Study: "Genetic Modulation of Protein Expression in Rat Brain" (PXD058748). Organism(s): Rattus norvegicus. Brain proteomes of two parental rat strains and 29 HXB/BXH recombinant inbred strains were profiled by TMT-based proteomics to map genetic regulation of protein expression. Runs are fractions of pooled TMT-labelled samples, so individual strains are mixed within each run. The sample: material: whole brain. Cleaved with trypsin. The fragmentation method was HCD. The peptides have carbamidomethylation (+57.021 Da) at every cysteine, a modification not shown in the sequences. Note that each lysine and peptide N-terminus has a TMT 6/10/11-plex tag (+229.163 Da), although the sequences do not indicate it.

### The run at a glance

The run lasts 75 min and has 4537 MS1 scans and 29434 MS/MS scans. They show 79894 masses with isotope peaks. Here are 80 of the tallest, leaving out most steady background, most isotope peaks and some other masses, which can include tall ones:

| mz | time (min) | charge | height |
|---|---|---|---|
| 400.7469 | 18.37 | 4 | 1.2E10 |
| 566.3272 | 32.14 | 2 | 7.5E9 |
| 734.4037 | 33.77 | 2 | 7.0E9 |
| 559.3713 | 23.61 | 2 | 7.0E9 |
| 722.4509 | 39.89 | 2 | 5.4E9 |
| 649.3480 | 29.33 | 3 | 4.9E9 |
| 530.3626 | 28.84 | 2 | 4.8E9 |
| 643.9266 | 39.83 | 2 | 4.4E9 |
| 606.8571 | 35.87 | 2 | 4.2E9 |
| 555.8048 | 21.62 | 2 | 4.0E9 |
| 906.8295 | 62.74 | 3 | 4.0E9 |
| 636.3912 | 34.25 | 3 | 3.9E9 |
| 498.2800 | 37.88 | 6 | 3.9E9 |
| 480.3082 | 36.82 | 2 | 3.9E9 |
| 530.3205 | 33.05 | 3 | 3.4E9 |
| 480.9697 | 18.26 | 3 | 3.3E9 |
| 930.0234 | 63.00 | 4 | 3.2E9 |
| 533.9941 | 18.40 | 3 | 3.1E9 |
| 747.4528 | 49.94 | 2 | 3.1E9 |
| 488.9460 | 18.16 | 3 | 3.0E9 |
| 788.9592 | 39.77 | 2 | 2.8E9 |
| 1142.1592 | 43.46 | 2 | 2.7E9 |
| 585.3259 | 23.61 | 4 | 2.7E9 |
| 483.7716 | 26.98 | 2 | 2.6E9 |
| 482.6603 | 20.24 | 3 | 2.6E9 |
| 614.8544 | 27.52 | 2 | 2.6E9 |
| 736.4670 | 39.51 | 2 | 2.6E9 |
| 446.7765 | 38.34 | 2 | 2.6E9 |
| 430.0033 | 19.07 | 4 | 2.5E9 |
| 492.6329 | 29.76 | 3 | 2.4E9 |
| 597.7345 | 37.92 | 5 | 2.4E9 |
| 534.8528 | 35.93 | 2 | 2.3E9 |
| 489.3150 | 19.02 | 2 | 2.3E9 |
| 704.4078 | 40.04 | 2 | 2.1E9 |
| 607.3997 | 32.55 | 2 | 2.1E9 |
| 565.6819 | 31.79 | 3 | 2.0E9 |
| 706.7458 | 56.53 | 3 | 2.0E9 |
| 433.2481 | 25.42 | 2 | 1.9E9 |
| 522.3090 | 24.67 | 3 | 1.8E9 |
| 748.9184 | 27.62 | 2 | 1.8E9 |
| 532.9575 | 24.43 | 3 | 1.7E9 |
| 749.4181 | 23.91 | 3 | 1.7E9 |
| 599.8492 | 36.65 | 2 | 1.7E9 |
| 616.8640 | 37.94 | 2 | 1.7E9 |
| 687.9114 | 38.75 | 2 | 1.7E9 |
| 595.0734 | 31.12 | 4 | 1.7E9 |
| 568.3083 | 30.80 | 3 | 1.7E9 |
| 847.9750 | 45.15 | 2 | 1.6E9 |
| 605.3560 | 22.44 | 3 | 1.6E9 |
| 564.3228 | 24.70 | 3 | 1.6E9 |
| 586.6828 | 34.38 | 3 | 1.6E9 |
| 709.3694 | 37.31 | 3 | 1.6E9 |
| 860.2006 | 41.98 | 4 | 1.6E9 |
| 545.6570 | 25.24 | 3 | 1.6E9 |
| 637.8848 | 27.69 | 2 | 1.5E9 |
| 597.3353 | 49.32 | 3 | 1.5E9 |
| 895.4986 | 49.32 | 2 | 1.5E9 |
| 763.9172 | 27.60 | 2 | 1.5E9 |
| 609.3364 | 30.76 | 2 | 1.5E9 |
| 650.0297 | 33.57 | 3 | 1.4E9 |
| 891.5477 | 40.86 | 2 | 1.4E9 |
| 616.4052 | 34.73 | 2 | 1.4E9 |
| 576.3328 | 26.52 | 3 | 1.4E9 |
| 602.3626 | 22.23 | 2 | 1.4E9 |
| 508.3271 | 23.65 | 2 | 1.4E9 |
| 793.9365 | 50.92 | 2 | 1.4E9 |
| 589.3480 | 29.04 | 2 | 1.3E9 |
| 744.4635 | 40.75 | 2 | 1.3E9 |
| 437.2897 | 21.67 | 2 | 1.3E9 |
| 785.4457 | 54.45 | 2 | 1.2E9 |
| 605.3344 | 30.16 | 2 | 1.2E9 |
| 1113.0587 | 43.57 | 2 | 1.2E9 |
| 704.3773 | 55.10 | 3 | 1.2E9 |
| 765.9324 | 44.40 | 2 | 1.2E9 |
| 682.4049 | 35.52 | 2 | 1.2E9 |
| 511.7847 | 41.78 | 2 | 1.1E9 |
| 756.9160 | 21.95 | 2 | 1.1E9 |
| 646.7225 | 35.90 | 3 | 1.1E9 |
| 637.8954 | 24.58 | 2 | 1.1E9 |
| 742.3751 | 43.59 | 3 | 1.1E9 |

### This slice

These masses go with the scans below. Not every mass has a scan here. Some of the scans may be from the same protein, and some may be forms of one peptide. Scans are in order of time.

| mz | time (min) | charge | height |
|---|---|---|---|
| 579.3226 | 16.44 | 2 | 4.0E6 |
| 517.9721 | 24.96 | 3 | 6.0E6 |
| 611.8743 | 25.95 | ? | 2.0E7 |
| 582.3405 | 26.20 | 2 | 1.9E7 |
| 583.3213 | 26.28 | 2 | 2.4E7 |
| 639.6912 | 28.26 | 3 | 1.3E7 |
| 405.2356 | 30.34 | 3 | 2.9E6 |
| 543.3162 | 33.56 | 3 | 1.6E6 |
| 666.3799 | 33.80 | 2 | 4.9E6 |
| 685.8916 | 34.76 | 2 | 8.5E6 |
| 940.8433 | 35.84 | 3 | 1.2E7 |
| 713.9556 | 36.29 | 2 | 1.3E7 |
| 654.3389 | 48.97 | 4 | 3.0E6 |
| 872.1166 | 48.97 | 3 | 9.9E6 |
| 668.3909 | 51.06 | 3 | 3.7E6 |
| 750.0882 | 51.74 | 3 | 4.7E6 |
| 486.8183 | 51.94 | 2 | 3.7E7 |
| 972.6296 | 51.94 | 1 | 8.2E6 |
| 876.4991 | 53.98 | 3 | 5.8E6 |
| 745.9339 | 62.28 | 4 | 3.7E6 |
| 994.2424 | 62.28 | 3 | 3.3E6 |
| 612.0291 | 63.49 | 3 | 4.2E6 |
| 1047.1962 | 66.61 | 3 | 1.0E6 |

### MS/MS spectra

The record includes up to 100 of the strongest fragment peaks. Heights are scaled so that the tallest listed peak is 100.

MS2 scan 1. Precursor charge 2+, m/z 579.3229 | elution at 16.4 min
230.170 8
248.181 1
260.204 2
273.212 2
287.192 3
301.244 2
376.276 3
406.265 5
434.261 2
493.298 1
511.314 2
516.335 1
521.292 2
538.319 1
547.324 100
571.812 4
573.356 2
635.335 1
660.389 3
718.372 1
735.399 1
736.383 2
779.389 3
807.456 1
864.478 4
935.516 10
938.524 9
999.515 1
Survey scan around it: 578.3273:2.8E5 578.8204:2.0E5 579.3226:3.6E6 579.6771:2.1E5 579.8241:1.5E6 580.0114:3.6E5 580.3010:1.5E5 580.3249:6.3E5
Peak identities: y1 (376.276); b1 (287.192); b2 (434.261); b3 (521.292); b5 (635.335); y3-64 (516.335); y4-64 (573.356); y5-64 (660.389); y6-64 (807.456); b6-64 (718.372); a2 (406.265); a3 (493.298); parent-64^2 (547.324); intact tag (230.170)
Peptide: GFSGGM[Oxidation]K (very likely)

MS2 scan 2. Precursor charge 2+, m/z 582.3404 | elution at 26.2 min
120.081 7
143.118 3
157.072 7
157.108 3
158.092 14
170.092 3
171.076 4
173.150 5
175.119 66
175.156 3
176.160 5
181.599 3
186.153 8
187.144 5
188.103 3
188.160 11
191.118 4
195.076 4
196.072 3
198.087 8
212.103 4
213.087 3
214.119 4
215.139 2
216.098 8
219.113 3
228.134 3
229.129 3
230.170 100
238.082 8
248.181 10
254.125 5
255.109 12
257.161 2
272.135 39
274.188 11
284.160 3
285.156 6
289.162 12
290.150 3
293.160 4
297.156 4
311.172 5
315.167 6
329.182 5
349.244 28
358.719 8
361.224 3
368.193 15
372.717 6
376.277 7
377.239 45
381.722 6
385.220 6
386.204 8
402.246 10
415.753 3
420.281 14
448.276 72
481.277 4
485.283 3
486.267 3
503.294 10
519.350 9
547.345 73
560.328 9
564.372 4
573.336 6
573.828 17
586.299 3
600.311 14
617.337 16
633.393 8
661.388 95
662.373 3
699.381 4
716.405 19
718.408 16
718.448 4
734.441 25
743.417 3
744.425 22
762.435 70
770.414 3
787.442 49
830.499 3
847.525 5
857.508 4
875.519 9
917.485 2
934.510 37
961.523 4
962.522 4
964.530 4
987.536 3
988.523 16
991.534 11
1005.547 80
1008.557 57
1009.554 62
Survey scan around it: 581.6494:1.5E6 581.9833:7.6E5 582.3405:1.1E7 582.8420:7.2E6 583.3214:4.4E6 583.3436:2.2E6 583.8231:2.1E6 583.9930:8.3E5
Peak identities: y1 (175.119); y2 (289.162); y3 (402.246); y4 (503.294); y5 (617.337); y6 (716.405); y7 (787.442); b1 (377.239); b2 (448.276); b3 (547.345); b4 (661.388); b5 (762.435); b6 (875.519); y1-18 (157.108); y1-17 (158.092); y2-17 (272.135); y3-17 (385.220); y4-18 (485.283); y4-17 (486.267); y5-17 (600.311); y6-17 (699.381); y7-17 (770.414); b5-18 (744.425); b6-18 (857.508); a1 (349.244); a2 (420.281); a3 (519.350); a4 (633.393); a5 (734.441); a6 (847.525); parent-18^2 (573.336); parent-17^2 (573.828); int(TI-28) (187.144); int(NT-28) (188.103); int(NT-18) (198.087); int(VN) (214.119); int(TI) (215.139); int(NT) (216.098); int(IN) (228.134); int(AVN) (285.156); int(VNT-18) (297.156); int(NTI-18) (311.172); int(VNT) (315.167); int(NTI) (329.182); int(AVNT) (386.204); imm(F) (120.081); intact tag (230.170)
Peptide: FAVNTINR (near certain)

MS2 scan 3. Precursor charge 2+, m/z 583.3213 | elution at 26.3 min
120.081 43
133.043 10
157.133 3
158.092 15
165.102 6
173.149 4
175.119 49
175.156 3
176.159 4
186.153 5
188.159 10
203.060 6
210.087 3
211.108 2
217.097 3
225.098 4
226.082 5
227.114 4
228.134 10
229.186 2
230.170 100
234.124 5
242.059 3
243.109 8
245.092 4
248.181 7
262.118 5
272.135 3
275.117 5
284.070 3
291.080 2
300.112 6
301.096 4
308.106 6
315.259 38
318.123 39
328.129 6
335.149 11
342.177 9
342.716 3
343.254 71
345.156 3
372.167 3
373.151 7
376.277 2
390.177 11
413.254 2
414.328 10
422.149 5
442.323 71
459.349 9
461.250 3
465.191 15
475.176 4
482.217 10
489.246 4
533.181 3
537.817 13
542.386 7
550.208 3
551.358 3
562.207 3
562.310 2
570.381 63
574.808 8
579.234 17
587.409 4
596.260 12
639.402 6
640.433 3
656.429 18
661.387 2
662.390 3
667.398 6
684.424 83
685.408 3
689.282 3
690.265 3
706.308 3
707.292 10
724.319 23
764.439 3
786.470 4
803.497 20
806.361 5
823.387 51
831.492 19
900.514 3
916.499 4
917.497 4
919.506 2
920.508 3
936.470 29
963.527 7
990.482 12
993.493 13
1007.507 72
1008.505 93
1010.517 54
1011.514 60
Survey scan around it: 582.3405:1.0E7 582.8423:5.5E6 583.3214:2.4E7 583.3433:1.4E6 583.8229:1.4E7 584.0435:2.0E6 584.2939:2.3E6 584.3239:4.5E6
Peak identities: y1 (175.119); y2 (335.149); y3 (482.217); y4 (596.260); y5 (724.319); y6 (823.387); b1 (343.254); b2 (442.323); b3 (570.381); b4 (684.424); b5 (831.492); y1-17 (158.092); y2-17 (318.123); y3-17 (465.191); y4-17 (579.234); y5-17 (707.292); y6-17 (806.361); b4-17 (667.398); a1 (315.259); a2 (414.328); a3 (542.386); a4 (656.429); a5 (803.497); parent-17^2 (574.808); int(VQ) (228.134); int(NF-28) (234.124); int(QN) (243.109); int(NF) (262.118); int(FC) (308.106); int(VQN) (342.177); int(QNF) (390.177); int(NFC) (422.149); int(VQNF) (489.246); int(QNFC) (550.208); imm(F) (120.081); imm(C(cam)) (133.043); intact tag (230.170)
Peptide: LVQNFCR (near certain)

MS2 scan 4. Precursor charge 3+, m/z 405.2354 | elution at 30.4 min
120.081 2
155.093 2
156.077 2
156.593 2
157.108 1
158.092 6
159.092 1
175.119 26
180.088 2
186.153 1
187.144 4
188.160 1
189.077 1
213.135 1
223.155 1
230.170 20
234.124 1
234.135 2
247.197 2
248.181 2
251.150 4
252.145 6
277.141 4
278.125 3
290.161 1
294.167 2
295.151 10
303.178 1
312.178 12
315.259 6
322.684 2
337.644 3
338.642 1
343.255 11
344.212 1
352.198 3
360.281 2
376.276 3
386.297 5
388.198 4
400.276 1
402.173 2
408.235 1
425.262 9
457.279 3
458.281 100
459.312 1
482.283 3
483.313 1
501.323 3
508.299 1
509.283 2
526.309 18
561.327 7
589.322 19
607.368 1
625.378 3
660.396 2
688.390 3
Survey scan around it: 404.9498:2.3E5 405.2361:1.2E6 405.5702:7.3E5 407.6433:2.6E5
Peak identities: y1 (175.119); y2 (312.178); y2^2 (156.593); y3 (425.262); y3^2 (213.135); y4 (526.309); y5 (625.378); b1 (343.255); b2 (458.281); b3 (589.322); b4 (688.390); y1-18 (157.108); y1-17 (158.092); y2-18 (294.167); y2-17 (295.151); y3-17 (408.235); y4-18 (508.299); y4-17 (509.283); y5-18 (607.368); a1 (315.259); a3 (561.327); a4 (660.396); int(LH-28) (223.155); int(LH) (251.150); int(TLH) (352.198); intact tag (230.170)
Peptide: LDMVTLHR (near certain)

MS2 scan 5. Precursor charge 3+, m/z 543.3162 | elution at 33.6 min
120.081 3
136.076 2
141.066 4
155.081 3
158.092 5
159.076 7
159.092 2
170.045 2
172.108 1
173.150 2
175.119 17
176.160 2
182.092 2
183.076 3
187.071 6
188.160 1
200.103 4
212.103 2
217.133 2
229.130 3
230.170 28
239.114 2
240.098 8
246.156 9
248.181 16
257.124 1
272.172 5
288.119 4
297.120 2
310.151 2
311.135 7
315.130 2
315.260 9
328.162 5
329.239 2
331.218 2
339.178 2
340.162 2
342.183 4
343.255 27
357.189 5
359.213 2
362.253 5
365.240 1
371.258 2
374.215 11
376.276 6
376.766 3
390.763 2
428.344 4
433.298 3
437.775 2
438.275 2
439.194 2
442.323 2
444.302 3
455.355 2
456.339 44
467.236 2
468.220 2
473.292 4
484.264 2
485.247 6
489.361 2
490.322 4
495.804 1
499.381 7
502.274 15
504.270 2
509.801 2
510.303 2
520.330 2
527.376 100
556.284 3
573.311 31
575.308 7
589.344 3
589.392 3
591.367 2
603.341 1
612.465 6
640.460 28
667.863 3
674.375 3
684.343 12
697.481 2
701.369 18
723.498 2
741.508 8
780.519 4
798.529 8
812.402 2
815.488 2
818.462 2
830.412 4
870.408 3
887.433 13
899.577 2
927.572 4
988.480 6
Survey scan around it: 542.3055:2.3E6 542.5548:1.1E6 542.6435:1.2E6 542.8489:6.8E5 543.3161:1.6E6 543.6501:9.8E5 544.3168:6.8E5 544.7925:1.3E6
Peak identities: y1 (175.119); y2 (246.156); y3 (374.215); y4 (502.274); y5 (573.311); y6 (701.369); y7 (830.412); y8 (887.433); y9 (988.480); b1 (343.255); b2 (456.339); b3 (527.376); b4 (640.460); b5 (741.508); b6 (798.529); b7 (927.572); y1-17 (158.092); y2-17 (229.130); y3-17 (357.189); y4-18 (484.264); y4-17 (485.247); y5-17 (556.284); y6-17 (684.343); y7-18 (812.402); y8-17 (870.408); b5-18 (723.498); b6-18 (780.519); a1 (315.260); a2 (428.344); a3 (499.381); a4 (612.465); a7 (899.577); int(TG-18) (141.066); int(TG) (159.076); int(QA-28) (172.108); int(GE) (187.071); int(QA) (200.103); int(QQ) (257.124); int(TGE) (288.119); int(GEQ-18) (297.120); int(GEQ) (315.130); int(QAQ) (328.162); intact tag (230.170)
Peptide: LLAITGEQAQQAR (near certain)

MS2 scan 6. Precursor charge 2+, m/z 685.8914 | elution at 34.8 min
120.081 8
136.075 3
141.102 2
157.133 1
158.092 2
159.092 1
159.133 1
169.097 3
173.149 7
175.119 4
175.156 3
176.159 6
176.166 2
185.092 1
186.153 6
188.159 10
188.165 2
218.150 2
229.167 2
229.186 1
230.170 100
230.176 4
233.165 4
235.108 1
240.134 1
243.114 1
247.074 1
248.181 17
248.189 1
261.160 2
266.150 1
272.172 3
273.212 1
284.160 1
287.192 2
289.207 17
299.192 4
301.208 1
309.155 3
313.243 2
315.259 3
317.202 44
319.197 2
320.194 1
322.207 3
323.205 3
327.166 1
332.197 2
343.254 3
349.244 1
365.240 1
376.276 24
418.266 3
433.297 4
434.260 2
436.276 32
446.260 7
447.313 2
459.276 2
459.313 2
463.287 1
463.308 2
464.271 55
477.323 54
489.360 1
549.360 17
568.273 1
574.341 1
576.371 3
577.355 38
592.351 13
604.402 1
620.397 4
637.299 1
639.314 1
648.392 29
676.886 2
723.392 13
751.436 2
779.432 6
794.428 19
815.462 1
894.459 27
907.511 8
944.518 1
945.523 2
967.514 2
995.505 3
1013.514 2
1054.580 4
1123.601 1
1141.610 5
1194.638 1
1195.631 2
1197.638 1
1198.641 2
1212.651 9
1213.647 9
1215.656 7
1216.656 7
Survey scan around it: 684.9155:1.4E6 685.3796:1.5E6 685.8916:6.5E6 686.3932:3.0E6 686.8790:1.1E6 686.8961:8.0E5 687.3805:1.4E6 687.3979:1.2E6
Peak identities: y1 (376.276); y2 (477.323); y3 (592.351); y4 (723.392); y5 (794.428); y6 (907.511); y7 (1054.580); b1 (317.202); b2 (464.271); b3 (577.355); b4 (648.392); b5 (779.432); b6 (894.459); b7 (995.505); y2-18 (459.313); y3-18 (574.341); b2-18 (446.260); a1 (289.207); a2 (436.276); a3 (549.360); a4 (620.397); a5 (751.436); a7 (967.514); parent-18^2 (676.886); int(FI-28) (233.165); int(MD) (247.074); int(FI) (261.160); int(FIA) (332.197); imm(F) (120.081); intact tag (230.170)
Peptide: SFIAMDTK (near certain)

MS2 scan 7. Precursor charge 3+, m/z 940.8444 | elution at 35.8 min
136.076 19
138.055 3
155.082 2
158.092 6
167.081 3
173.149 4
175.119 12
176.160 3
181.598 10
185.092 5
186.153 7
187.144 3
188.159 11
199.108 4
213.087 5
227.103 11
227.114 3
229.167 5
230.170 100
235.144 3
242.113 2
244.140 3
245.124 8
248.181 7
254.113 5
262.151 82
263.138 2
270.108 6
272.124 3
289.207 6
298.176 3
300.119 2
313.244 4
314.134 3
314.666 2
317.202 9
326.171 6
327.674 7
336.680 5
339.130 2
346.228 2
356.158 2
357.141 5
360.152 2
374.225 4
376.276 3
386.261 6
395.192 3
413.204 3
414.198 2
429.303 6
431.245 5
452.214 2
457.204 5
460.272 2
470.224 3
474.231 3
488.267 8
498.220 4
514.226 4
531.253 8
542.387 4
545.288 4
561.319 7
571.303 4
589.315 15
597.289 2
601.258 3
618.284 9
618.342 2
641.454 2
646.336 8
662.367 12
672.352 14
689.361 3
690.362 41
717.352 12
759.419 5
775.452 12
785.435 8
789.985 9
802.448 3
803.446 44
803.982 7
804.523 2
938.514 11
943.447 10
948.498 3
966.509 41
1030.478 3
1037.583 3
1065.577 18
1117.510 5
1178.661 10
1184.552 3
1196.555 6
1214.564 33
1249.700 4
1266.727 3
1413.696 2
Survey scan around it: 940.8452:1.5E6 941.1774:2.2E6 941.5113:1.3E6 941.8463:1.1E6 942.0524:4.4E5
Peak identities: y1 (175.119); y2 (262.151); y4 (474.231); y5 (531.253); y6 (618.284); y7 (717.352); y9 (943.447); y10 (1030.478); y11 (1117.510); y12 (1214.564); b1 (317.202); b2 (374.225); b3 (431.245); b4 (488.267); b5 (589.315); b6 (690.362); b7 (803.446); b8 (966.509); b9 (1065.577); b10 (1178.661); b11 (1249.700); b12^2 (803.982); y1-17 (158.092); y2-18 (244.140); y2-17 (245.124); y3-17 (360.152); y4-17 (457.204); y5-17 (514.226); y6-17 (601.258); y12-18 (1196.555); b5-18 (571.303); b6-18 (672.352); b7-18 (785.435); b8-18 (948.498); a1 (289.207); a2 (346.228); a4 (460.272); a5 (561.319); a6 (662.367); a7 (775.452); a8 (938.514); a9 (1037.583); int(GP) (155.082); int(PS-18) (167.081); int(PS) (185.092); int(PE-28) (199.108); int(PD) (213.087); int(PE) (227.103); int(YV-28) (235.144); int(SGP) (242.113); int(PSS-18) (254.113); int(YV) (263.138); int(GPD) (270.108); int(PSS) (272.124); int(PDS) (300.119); int(SPE) (314.134); int(PEV) (326.171); int(SGPD) (357.141); int(SPEV) (413.204); int(AK) (429.303); int(PEVSG) (470.224); int(PSSPE) (498.220); int(LAK) (542.387); int(PSSPEV) (597.289); int(VLAK) (641.454); imm(Y) (136.076); intact tag (230.170)
Peptide: SGGGTTLYVLAKPSSPEVSGPDSR (near certain)

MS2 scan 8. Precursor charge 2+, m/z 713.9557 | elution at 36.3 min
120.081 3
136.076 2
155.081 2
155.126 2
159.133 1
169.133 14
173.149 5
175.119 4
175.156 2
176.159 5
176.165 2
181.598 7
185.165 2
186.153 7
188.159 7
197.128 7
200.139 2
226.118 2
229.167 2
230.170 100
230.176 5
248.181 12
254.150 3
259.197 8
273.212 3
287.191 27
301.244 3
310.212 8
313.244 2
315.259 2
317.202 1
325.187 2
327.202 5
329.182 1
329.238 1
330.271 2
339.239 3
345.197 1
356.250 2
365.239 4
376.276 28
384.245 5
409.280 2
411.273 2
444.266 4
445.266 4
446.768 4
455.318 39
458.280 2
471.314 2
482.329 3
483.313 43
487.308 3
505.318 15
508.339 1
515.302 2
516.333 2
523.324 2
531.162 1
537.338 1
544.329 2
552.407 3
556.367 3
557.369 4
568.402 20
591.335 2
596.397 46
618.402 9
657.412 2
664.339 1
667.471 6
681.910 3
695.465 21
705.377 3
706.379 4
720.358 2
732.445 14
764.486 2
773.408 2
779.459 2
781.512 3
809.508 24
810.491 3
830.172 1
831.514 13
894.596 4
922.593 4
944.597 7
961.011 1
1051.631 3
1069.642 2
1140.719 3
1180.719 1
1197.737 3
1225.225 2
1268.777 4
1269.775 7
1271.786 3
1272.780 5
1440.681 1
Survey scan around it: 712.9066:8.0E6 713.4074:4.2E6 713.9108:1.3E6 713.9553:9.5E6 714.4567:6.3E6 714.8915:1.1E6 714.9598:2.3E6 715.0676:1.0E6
Peak identities: y1 (376.276); y2 (505.318); y3 (618.402); y4 (732.445); y5 (831.514); y6 (944.597); y8 (1140.719); b1 (287.191); b2 (384.245); b3 (483.313); b4 (596.397); b5 (695.465); b6 (809.508); b7 (922.593); b8 (1051.631); y2-18 (487.308); a1 (259.197); a2 (356.250); a3 (455.318); a4 (568.402); a5 (667.471); a6 (781.512); a7 (894.596); int(PV-28) (169.133); int(PV) (197.128); int(PVL) (310.212); int(LVN) (327.202); int(PVLV) (409.280); int(PVLVN) (523.324); intact tag (230.170)
Peptide: GPVLVNIEK (near certain)

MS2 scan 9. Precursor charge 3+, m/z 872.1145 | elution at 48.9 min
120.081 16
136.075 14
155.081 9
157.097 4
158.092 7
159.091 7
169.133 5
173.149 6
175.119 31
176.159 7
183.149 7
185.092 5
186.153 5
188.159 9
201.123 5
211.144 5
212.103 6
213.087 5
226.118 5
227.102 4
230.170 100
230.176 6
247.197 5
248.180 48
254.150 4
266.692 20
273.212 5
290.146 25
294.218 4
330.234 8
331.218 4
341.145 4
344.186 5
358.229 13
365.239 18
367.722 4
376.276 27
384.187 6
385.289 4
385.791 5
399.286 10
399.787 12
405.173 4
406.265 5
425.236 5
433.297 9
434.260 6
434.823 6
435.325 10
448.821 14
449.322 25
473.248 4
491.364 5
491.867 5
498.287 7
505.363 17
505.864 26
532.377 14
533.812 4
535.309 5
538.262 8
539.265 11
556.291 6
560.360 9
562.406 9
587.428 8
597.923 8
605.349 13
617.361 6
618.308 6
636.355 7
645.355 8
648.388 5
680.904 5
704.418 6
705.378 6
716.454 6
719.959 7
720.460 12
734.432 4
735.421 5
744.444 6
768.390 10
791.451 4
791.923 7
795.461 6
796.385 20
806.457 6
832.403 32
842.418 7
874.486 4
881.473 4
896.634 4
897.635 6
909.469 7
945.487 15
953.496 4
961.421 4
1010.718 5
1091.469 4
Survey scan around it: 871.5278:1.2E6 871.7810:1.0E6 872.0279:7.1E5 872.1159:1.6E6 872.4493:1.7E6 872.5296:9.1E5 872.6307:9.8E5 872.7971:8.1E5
Peak identities: y1 (175.119); y2 (532.377); y2^2 (266.692); y4 (734.432); y4^2 (367.722); y5^2 (425.236); b2 (434.260); b3 (535.309); b4 (636.355); b5 (796.385); b6 (909.469); y1-17 (158.092); a2 (406.265); a5 (768.390); a6 (881.473); imm(F) (120.081); imm(W) (159.091); intact tag (230.170)
Peptide: GFTTCIITNNWLDDSDKR (near certain)

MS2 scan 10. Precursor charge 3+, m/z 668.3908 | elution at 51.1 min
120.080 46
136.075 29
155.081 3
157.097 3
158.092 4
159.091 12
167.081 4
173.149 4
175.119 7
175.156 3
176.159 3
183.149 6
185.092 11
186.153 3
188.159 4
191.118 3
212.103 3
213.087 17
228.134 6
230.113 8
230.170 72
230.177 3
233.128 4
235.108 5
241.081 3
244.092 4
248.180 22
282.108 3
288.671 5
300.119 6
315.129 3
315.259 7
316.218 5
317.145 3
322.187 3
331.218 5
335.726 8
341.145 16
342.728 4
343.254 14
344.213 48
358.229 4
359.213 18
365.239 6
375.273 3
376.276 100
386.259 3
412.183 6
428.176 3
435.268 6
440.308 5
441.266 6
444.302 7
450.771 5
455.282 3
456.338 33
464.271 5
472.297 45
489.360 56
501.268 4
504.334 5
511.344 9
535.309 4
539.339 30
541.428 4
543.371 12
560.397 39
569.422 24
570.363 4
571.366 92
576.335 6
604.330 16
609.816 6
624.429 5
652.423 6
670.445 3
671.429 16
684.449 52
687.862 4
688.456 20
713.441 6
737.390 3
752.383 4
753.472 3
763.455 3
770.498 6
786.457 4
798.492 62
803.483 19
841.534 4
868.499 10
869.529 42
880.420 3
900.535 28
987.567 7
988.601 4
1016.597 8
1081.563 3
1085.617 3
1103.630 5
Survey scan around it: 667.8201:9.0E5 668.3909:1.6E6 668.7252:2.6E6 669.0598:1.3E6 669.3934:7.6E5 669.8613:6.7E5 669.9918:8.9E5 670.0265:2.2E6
Peak identities: y1 (376.276); y2 (489.360); y3 (560.397); y4 (688.456); y5 (803.483); y6 (900.535); y6^2 (450.771); y7 (987.567); b1 (359.213); b2 (472.297); b3 (571.366); b4 (684.449); b5 (798.492); b6 (869.529); b7 (1016.597); b8 (1103.630); y4-18 (670.445); y4-17 (671.429); y5-17 (786.457); b8-18 (1085.617); a1 (331.218); a2 (444.302); a3 (543.371); a5 (770.498); a6 (841.534); a7 (988.601); int(SP-28) (157.097); int(SP-18) (167.081); int(SP) (185.092); int(PD) (213.087); int(IN) (228.134); int(FS) (235.108); int(DQ) (244.092); int(SPD-18) (282.108); int(SPD) (300.119); int(DQA) (315.129); int(PDQ) (341.145); int(PDQA) (412.183); int(SPDQ) (428.176); imm(F) (120.080); intact tag (230.170)
Peptide: ELVINAFSPDQALK (near certain)

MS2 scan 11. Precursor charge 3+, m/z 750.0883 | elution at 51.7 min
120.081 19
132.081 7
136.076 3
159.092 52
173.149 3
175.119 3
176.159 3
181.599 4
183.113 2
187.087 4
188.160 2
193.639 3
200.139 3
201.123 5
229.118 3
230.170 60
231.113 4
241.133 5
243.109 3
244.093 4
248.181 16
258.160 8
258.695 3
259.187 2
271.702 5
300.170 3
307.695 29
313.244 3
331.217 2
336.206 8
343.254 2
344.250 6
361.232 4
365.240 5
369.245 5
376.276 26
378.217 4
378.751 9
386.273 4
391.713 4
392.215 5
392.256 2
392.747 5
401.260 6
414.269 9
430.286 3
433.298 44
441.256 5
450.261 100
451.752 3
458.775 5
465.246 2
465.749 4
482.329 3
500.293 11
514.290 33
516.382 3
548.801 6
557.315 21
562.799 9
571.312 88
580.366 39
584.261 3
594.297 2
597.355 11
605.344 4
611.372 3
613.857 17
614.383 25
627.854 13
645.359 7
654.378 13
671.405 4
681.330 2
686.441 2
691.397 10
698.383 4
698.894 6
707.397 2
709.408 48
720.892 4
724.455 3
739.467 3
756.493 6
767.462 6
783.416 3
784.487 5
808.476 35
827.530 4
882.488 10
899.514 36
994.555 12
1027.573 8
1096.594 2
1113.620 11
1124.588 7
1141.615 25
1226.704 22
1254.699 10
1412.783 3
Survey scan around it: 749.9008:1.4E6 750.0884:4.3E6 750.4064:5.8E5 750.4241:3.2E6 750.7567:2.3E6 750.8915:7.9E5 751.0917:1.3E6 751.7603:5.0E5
Peak identities: y1 (376.276); y2 (433.298); y3 (580.366); y4 (709.408); y5 (808.476); y6 (994.555); b1 (386.273); b1^2 (193.639); b3 (614.383); b3^2 (307.695); b4 (671.405); b4^2 (336.206); b5 (784.487); b5^2 (392.747); b6 (899.514); b6^2 (450.261); b7 (1027.573); b7^2 (514.290); b8 (1141.615); b8^2 (571.312); b9 (1254.699); b9^2 (627.854); b10^2 (720.892); y4-18 (691.397); b2-17 (482.329); b3-17 (597.355); b4-17 (654.378); b5-17 (767.462); b6-17 (882.488); b6-18^2 (441.256); b8-17 (1124.588); b8-17^2 (562.799); a5 (756.493); a8 (1113.620); a9 (1226.704); int(LD-28) (201.123); int(LD) (229.118); int(QN) (243.109); int(DQ) (244.093); int(LW) (300.170); imm(F) (120.081); imm(W) (159.092); intact tag (230.170)
Peptide: RLDGIDQNLWVEFGK (near certain)

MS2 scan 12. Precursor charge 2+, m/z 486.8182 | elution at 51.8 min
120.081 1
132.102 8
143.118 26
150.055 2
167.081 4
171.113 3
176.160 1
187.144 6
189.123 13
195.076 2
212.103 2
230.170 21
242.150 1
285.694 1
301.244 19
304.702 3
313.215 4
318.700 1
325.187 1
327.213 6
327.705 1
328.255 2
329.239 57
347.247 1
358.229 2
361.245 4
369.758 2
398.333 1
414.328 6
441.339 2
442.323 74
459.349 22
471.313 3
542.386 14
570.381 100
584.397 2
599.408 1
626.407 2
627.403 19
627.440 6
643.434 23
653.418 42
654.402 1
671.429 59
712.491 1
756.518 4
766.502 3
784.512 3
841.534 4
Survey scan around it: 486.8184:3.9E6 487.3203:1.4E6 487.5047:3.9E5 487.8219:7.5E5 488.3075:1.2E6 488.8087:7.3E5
Peak identities: y1 (132.102); y2 (189.123); b1 (329.239); b2 (442.323); b3 (570.381); b4 (671.429); b5 (784.512); b6 (841.534); y2-18 (171.113); b4-18 (653.418); b4-17 (654.402); b5-18 (766.502); a1 (301.244); a2 (414.328); a3 (542.386); a4 (643.434); a5 (756.518); int(LQ) (242.150); intact tag (230.170)
Peptide: VLQTIGI (very likely); alternatively VLQTLGL (long shot)

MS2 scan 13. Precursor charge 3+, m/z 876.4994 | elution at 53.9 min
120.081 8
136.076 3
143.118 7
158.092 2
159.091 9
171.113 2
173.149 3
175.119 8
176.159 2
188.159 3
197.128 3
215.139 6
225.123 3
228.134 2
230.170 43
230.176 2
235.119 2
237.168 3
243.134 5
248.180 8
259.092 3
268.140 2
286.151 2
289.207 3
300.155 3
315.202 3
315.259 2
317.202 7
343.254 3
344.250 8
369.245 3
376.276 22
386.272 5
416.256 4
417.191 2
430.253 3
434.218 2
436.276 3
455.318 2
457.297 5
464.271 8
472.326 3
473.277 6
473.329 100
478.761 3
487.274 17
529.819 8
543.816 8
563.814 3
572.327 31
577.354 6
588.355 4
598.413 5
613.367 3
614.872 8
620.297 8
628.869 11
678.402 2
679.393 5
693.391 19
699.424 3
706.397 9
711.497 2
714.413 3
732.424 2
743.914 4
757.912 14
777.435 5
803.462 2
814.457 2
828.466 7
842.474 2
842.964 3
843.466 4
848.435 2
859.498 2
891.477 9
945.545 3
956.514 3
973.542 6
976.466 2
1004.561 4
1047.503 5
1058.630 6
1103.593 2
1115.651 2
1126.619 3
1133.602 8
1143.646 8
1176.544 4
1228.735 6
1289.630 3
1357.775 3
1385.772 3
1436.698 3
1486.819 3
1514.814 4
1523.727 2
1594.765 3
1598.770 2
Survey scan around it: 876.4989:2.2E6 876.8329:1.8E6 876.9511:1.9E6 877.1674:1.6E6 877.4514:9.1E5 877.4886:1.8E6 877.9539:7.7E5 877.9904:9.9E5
Peak identities: y1 (376.276); y2 (473.329); y2^2 (237.168); y3 (588.355); b1 (386.272); b5 (859.498); b5^2 (430.253); b6 (973.542); b6^2 (487.274); b7^2 (543.816); b8 (1143.646); b8^2 (572.327); b9^2 (628.869); b10 (1385.772); b10^2 (693.391); b11 (1514.814); b11^2 (757.912); b12^2 (814.457); b13^2 (842.964); b18^2 (1126.619); y2-18 (455.318); b3-17 (613.367); b4-17 (714.413); b5-17 (842.474); b6-17 (956.514); b6-17^2 (478.761); b8-17^2 (563.814); a6 (945.545); a8 (1115.651); a10 (1357.775); a11 (1486.819); int(LG-28) (143.118); int(LG) (171.113); int(LE-28) (215.139); int(LE-18) (225.123); int(NL) (228.134); int(LE) (243.134); int(EE) (259.092); int(GLE) (300.155); imm(F) (120.081); intact tag (230.170); b13^2 isotope (843.466)
Peptide: RPFTQNLGLEELGIELDPK (near certain)

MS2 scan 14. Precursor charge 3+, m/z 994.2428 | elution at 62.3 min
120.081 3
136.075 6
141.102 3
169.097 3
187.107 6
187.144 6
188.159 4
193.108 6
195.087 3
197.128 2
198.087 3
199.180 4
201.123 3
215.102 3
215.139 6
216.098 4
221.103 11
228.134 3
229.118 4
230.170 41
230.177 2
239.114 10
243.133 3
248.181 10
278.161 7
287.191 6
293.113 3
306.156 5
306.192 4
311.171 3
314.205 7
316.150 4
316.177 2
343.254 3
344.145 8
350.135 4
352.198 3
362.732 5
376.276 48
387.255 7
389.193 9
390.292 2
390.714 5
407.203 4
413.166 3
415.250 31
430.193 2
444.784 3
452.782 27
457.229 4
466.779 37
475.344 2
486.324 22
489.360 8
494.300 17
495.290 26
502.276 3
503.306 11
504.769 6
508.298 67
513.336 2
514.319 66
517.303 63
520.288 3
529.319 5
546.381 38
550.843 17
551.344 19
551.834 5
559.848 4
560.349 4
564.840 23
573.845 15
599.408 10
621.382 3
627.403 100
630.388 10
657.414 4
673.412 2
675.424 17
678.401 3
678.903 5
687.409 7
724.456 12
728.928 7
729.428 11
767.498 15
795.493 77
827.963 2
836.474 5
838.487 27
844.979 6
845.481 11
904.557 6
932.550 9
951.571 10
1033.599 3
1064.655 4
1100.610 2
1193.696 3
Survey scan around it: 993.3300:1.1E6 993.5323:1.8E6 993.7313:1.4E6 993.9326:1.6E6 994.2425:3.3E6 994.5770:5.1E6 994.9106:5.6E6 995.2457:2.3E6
Peak identities: y1 (376.276); y2 (489.360); y3 (546.381); y4 (675.424); y5 (838.487); y6 (951.571); y7 (1064.655); y8 (1193.696); b1 (287.191); b2 (415.250); b3 (514.319); b4 (627.403); b5 (724.456); b6 (795.493); b7 (932.550); b7^2 (466.779); b8 (1033.599); b8^2 (517.303); b9^2 (573.845); b10^2 (630.388); b11^2 (687.409); b14^2 (844.979); y4-18 (657.414); b8-18^2 (508.298); b9-18^2 (564.840); b10-18^2 (621.382); b11-18^2 (678.401); b12-18^2 (728.928); b14-17^2 (836.474); a2 (387.255); a3 (486.324); a4 (599.408); a6 (767.498); a7 (904.557); int(PA-28) (141.102); int(PA) (169.097); int(VD-28) (187.107); int(TL-28) (187.144); int(TL-18) (197.128); int(NT-18) (198.087); int(TV) (201.123); int(VD) (215.102); int(TL) (215.139); int(NT) (216.098); int(HT-18) (221.103); int(QV) (228.134); int(VE) (229.118); int(HT) (239.114); int(EL) (243.133); int(YE) (293.113); int(PAH) (306.156); int(TVD) (316.150); int(DVE) (344.145); int(YEG) (350.135); int(HTL) (352.198); int(PAHT) (407.203); int(NTVD) (430.193); int(DVEL) (457.229); int(PAHTL) (520.288); imm(Y) (136.075); intact tag (230.170); b12-18^2 isotope (729.428); b14^2 isotope (845.481)
Peptide: GQVLPAHTLLNTVDVELIYEGIK (near certain)

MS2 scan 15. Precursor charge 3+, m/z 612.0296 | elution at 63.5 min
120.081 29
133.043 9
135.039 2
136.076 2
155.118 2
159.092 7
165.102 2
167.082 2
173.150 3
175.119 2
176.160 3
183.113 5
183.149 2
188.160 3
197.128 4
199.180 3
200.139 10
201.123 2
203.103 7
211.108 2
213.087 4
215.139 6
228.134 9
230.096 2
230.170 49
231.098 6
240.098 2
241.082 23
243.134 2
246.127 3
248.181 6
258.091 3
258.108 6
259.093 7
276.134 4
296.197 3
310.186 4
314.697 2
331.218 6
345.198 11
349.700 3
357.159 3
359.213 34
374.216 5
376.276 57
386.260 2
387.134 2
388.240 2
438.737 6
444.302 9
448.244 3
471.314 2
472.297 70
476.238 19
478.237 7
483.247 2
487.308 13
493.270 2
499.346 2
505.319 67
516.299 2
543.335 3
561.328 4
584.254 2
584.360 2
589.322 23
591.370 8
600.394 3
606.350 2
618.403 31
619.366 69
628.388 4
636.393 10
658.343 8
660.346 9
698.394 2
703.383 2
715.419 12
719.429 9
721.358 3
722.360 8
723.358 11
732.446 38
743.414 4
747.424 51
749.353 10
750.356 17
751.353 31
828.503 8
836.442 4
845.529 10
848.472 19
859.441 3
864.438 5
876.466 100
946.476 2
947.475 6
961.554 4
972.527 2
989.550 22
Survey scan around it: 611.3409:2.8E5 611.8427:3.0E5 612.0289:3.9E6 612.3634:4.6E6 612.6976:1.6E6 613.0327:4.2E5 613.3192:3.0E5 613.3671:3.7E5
Peak identities: y1 (376.276); y2 (505.319); y3 (618.403); y4 (732.446); y5 (845.529); b1 (359.213); b2 (472.297); b3 (619.366); b4 (747.424); b5 (876.466); b6 (989.550); y2-18 (487.308); y3-18 (600.394); y4-17 (715.419); y5-17 (828.503); b5-17 (859.441); b6-17 (972.527); a1 (331.218); a2 (444.302); a3 (591.370); a4 (719.429); a5 (848.472); a6 (961.554); parent-17^3 (606.350); int(LN-28) (200.139); int(EL-28) (215.139); int(LN) (228.134); int(QE-18) (240.098); int(EL) (243.134); int(QE) (258.108); int(FQ) (276.134); imm(F) (120.081); intact tag (230.170)
Peptide: ELFQELLNLEK (near certain)

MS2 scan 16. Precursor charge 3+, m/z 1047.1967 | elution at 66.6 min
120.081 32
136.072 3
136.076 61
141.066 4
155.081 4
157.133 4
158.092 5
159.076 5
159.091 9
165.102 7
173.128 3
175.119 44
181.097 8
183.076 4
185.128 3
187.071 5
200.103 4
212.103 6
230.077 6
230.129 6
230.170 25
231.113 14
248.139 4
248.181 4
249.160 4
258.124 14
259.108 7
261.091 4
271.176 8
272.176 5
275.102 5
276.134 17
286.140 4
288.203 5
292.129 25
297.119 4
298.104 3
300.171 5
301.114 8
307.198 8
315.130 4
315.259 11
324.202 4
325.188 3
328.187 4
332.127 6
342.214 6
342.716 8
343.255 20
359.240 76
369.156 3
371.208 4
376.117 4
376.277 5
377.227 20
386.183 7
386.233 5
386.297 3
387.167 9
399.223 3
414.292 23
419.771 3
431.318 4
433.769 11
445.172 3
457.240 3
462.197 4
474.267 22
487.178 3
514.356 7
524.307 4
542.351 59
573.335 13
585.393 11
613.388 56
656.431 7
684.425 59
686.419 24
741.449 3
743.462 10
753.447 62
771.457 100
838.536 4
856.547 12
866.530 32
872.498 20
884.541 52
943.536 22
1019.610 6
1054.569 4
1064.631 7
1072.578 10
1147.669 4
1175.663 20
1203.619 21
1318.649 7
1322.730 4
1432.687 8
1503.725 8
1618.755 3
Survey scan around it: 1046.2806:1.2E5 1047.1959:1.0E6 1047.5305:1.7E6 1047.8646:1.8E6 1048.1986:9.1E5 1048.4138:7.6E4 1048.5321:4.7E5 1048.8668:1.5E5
Peak identities: y1 (175.119); y2 (288.203); y3 (359.240); y4 (474.267); y5 (573.335); y6 (686.419); y7 (872.498); y8 (943.536); y9 (1072.578); y10 (1203.619); y11 (1318.649); y12 (1432.687); y13 (1503.725); y14 (1618.755); b1 (343.255); b2 (414.292); b3 (542.351); b4 (613.388); b5 (684.425); b6 (771.457); b7 (884.541); b9 (1175.663); b10 (1322.730); y1-17 (158.092); y2-17 (271.176); y3-17 (342.214); y4-17 (457.240); y9-18 (1054.569); b6-18 (753.447); b7-18 (866.530); a1 (315.259); a2 (386.297); a3 (514.356); a4 (585.393); a5 (656.431); a6 (743.462); a7 (856.547); a9 (1147.669); int(AS-18) (141.066); int(AL-28) (157.133); int(AS) (159.076); int(AL) (185.128); int(AD) (187.071); int(AQ) (200.103); int(ND) (230.077); int(AW-28) (230.129); int(QF-28) (248.139); int(AW) (258.124); int(ME) (261.091); int(WL-28) (272.176); int(QF) (276.134); int(VDA) (286.140); int(YQ) (292.129); int(WL) (300.171); int(DAN) (301.114); int(QAD) (315.130); int(LVD) (328.187); int(MEA) (332.127); int(EAW-18) (369.156); int(AWL) (371.208); int(DME) (376.117); int(EAW) (387.167); int(LVDA) (399.223); int(FQAD) (462.197); imm(F) (120.081); imm(Y) (136.076); imm(W) (159.091); intact tag (230.170)
Peptide: LAQAASLYQFQADANDMEAWLVDALR (near certain)

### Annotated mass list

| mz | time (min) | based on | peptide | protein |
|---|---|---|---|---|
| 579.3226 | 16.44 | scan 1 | GFSGGM[Oxidation]K | Acaca |
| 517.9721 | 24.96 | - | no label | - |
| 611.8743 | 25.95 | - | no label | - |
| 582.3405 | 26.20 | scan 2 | FAVNTINR | Grik2 |
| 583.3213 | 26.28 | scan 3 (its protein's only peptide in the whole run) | LVQNFCR | F2 (rests on one peptide) |
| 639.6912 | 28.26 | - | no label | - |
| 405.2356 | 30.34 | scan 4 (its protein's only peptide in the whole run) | LDMVTLHR | Pde7b (rests on one peptide) |
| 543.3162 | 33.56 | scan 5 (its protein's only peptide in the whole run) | LLAITGEQAQQAR | Aars2 (rests on one peptide) |
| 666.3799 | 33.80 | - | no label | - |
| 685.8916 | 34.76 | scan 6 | SFIAMDTK | Vwa8 |
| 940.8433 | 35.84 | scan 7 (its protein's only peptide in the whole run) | SGGGTTLYVLAKPSSPEVSGPDSR | Sirpa (rests on one peptide) |
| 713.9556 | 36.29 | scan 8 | GPVLVNIEK | Vwa8 |
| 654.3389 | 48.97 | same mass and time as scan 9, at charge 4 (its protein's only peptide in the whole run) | GFTTCIITNNWLDDSDKR | Ephx2 (rests on one peptide) |
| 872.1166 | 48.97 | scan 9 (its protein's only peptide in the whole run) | GFTTCIITNNWLDDSDKR | Ephx2 (rests on one peptide) |
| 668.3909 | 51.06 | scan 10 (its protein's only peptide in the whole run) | ELVINAFSPDQALK | Epg5 (rests on one peptide) |
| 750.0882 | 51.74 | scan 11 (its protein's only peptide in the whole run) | RLDGIDQNLWVEFGK | Kyat1 (rests on one peptide) |
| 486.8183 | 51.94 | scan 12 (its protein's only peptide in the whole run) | VLQTIGI | Ipo9 (rests on one peptide) |
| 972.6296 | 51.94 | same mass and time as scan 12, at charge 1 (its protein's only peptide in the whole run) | VLQTIGI | Ipo9 (rests on one peptide) |
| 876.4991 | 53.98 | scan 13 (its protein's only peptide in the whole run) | RPFTQNLGLEELGIELDPK | Dld (rests on one peptide) |
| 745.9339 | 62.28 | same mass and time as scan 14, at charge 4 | GQVLPAHTLLNTVDVELIYEGIK | Acaca |
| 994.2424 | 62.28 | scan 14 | GQVLPAHTLLNTVDVELIYEGIK | Acaca |
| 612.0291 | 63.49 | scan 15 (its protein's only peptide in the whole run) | ELFQELLNLEK | Diras2 (rests on one peptide) |
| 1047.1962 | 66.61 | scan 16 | LAQAASLYQFQADANDMEAWLVDALR | Sptbn2 |

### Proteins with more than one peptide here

- Scans 1 and 14: 2 peptides of Acetyl-CoA carboxylase 1 (Acaca, P11497). These scans cover residues 657-679 and 2047-2053 of its 2345 residues.
- Scans 6 and 8: 2 peptides of von Willebrand factor A domain-containing protein 8 (Vwa8, A0A0G2K3W1). These scans cover residues 1075-1083 and 1880-1887 of its 1905 residues.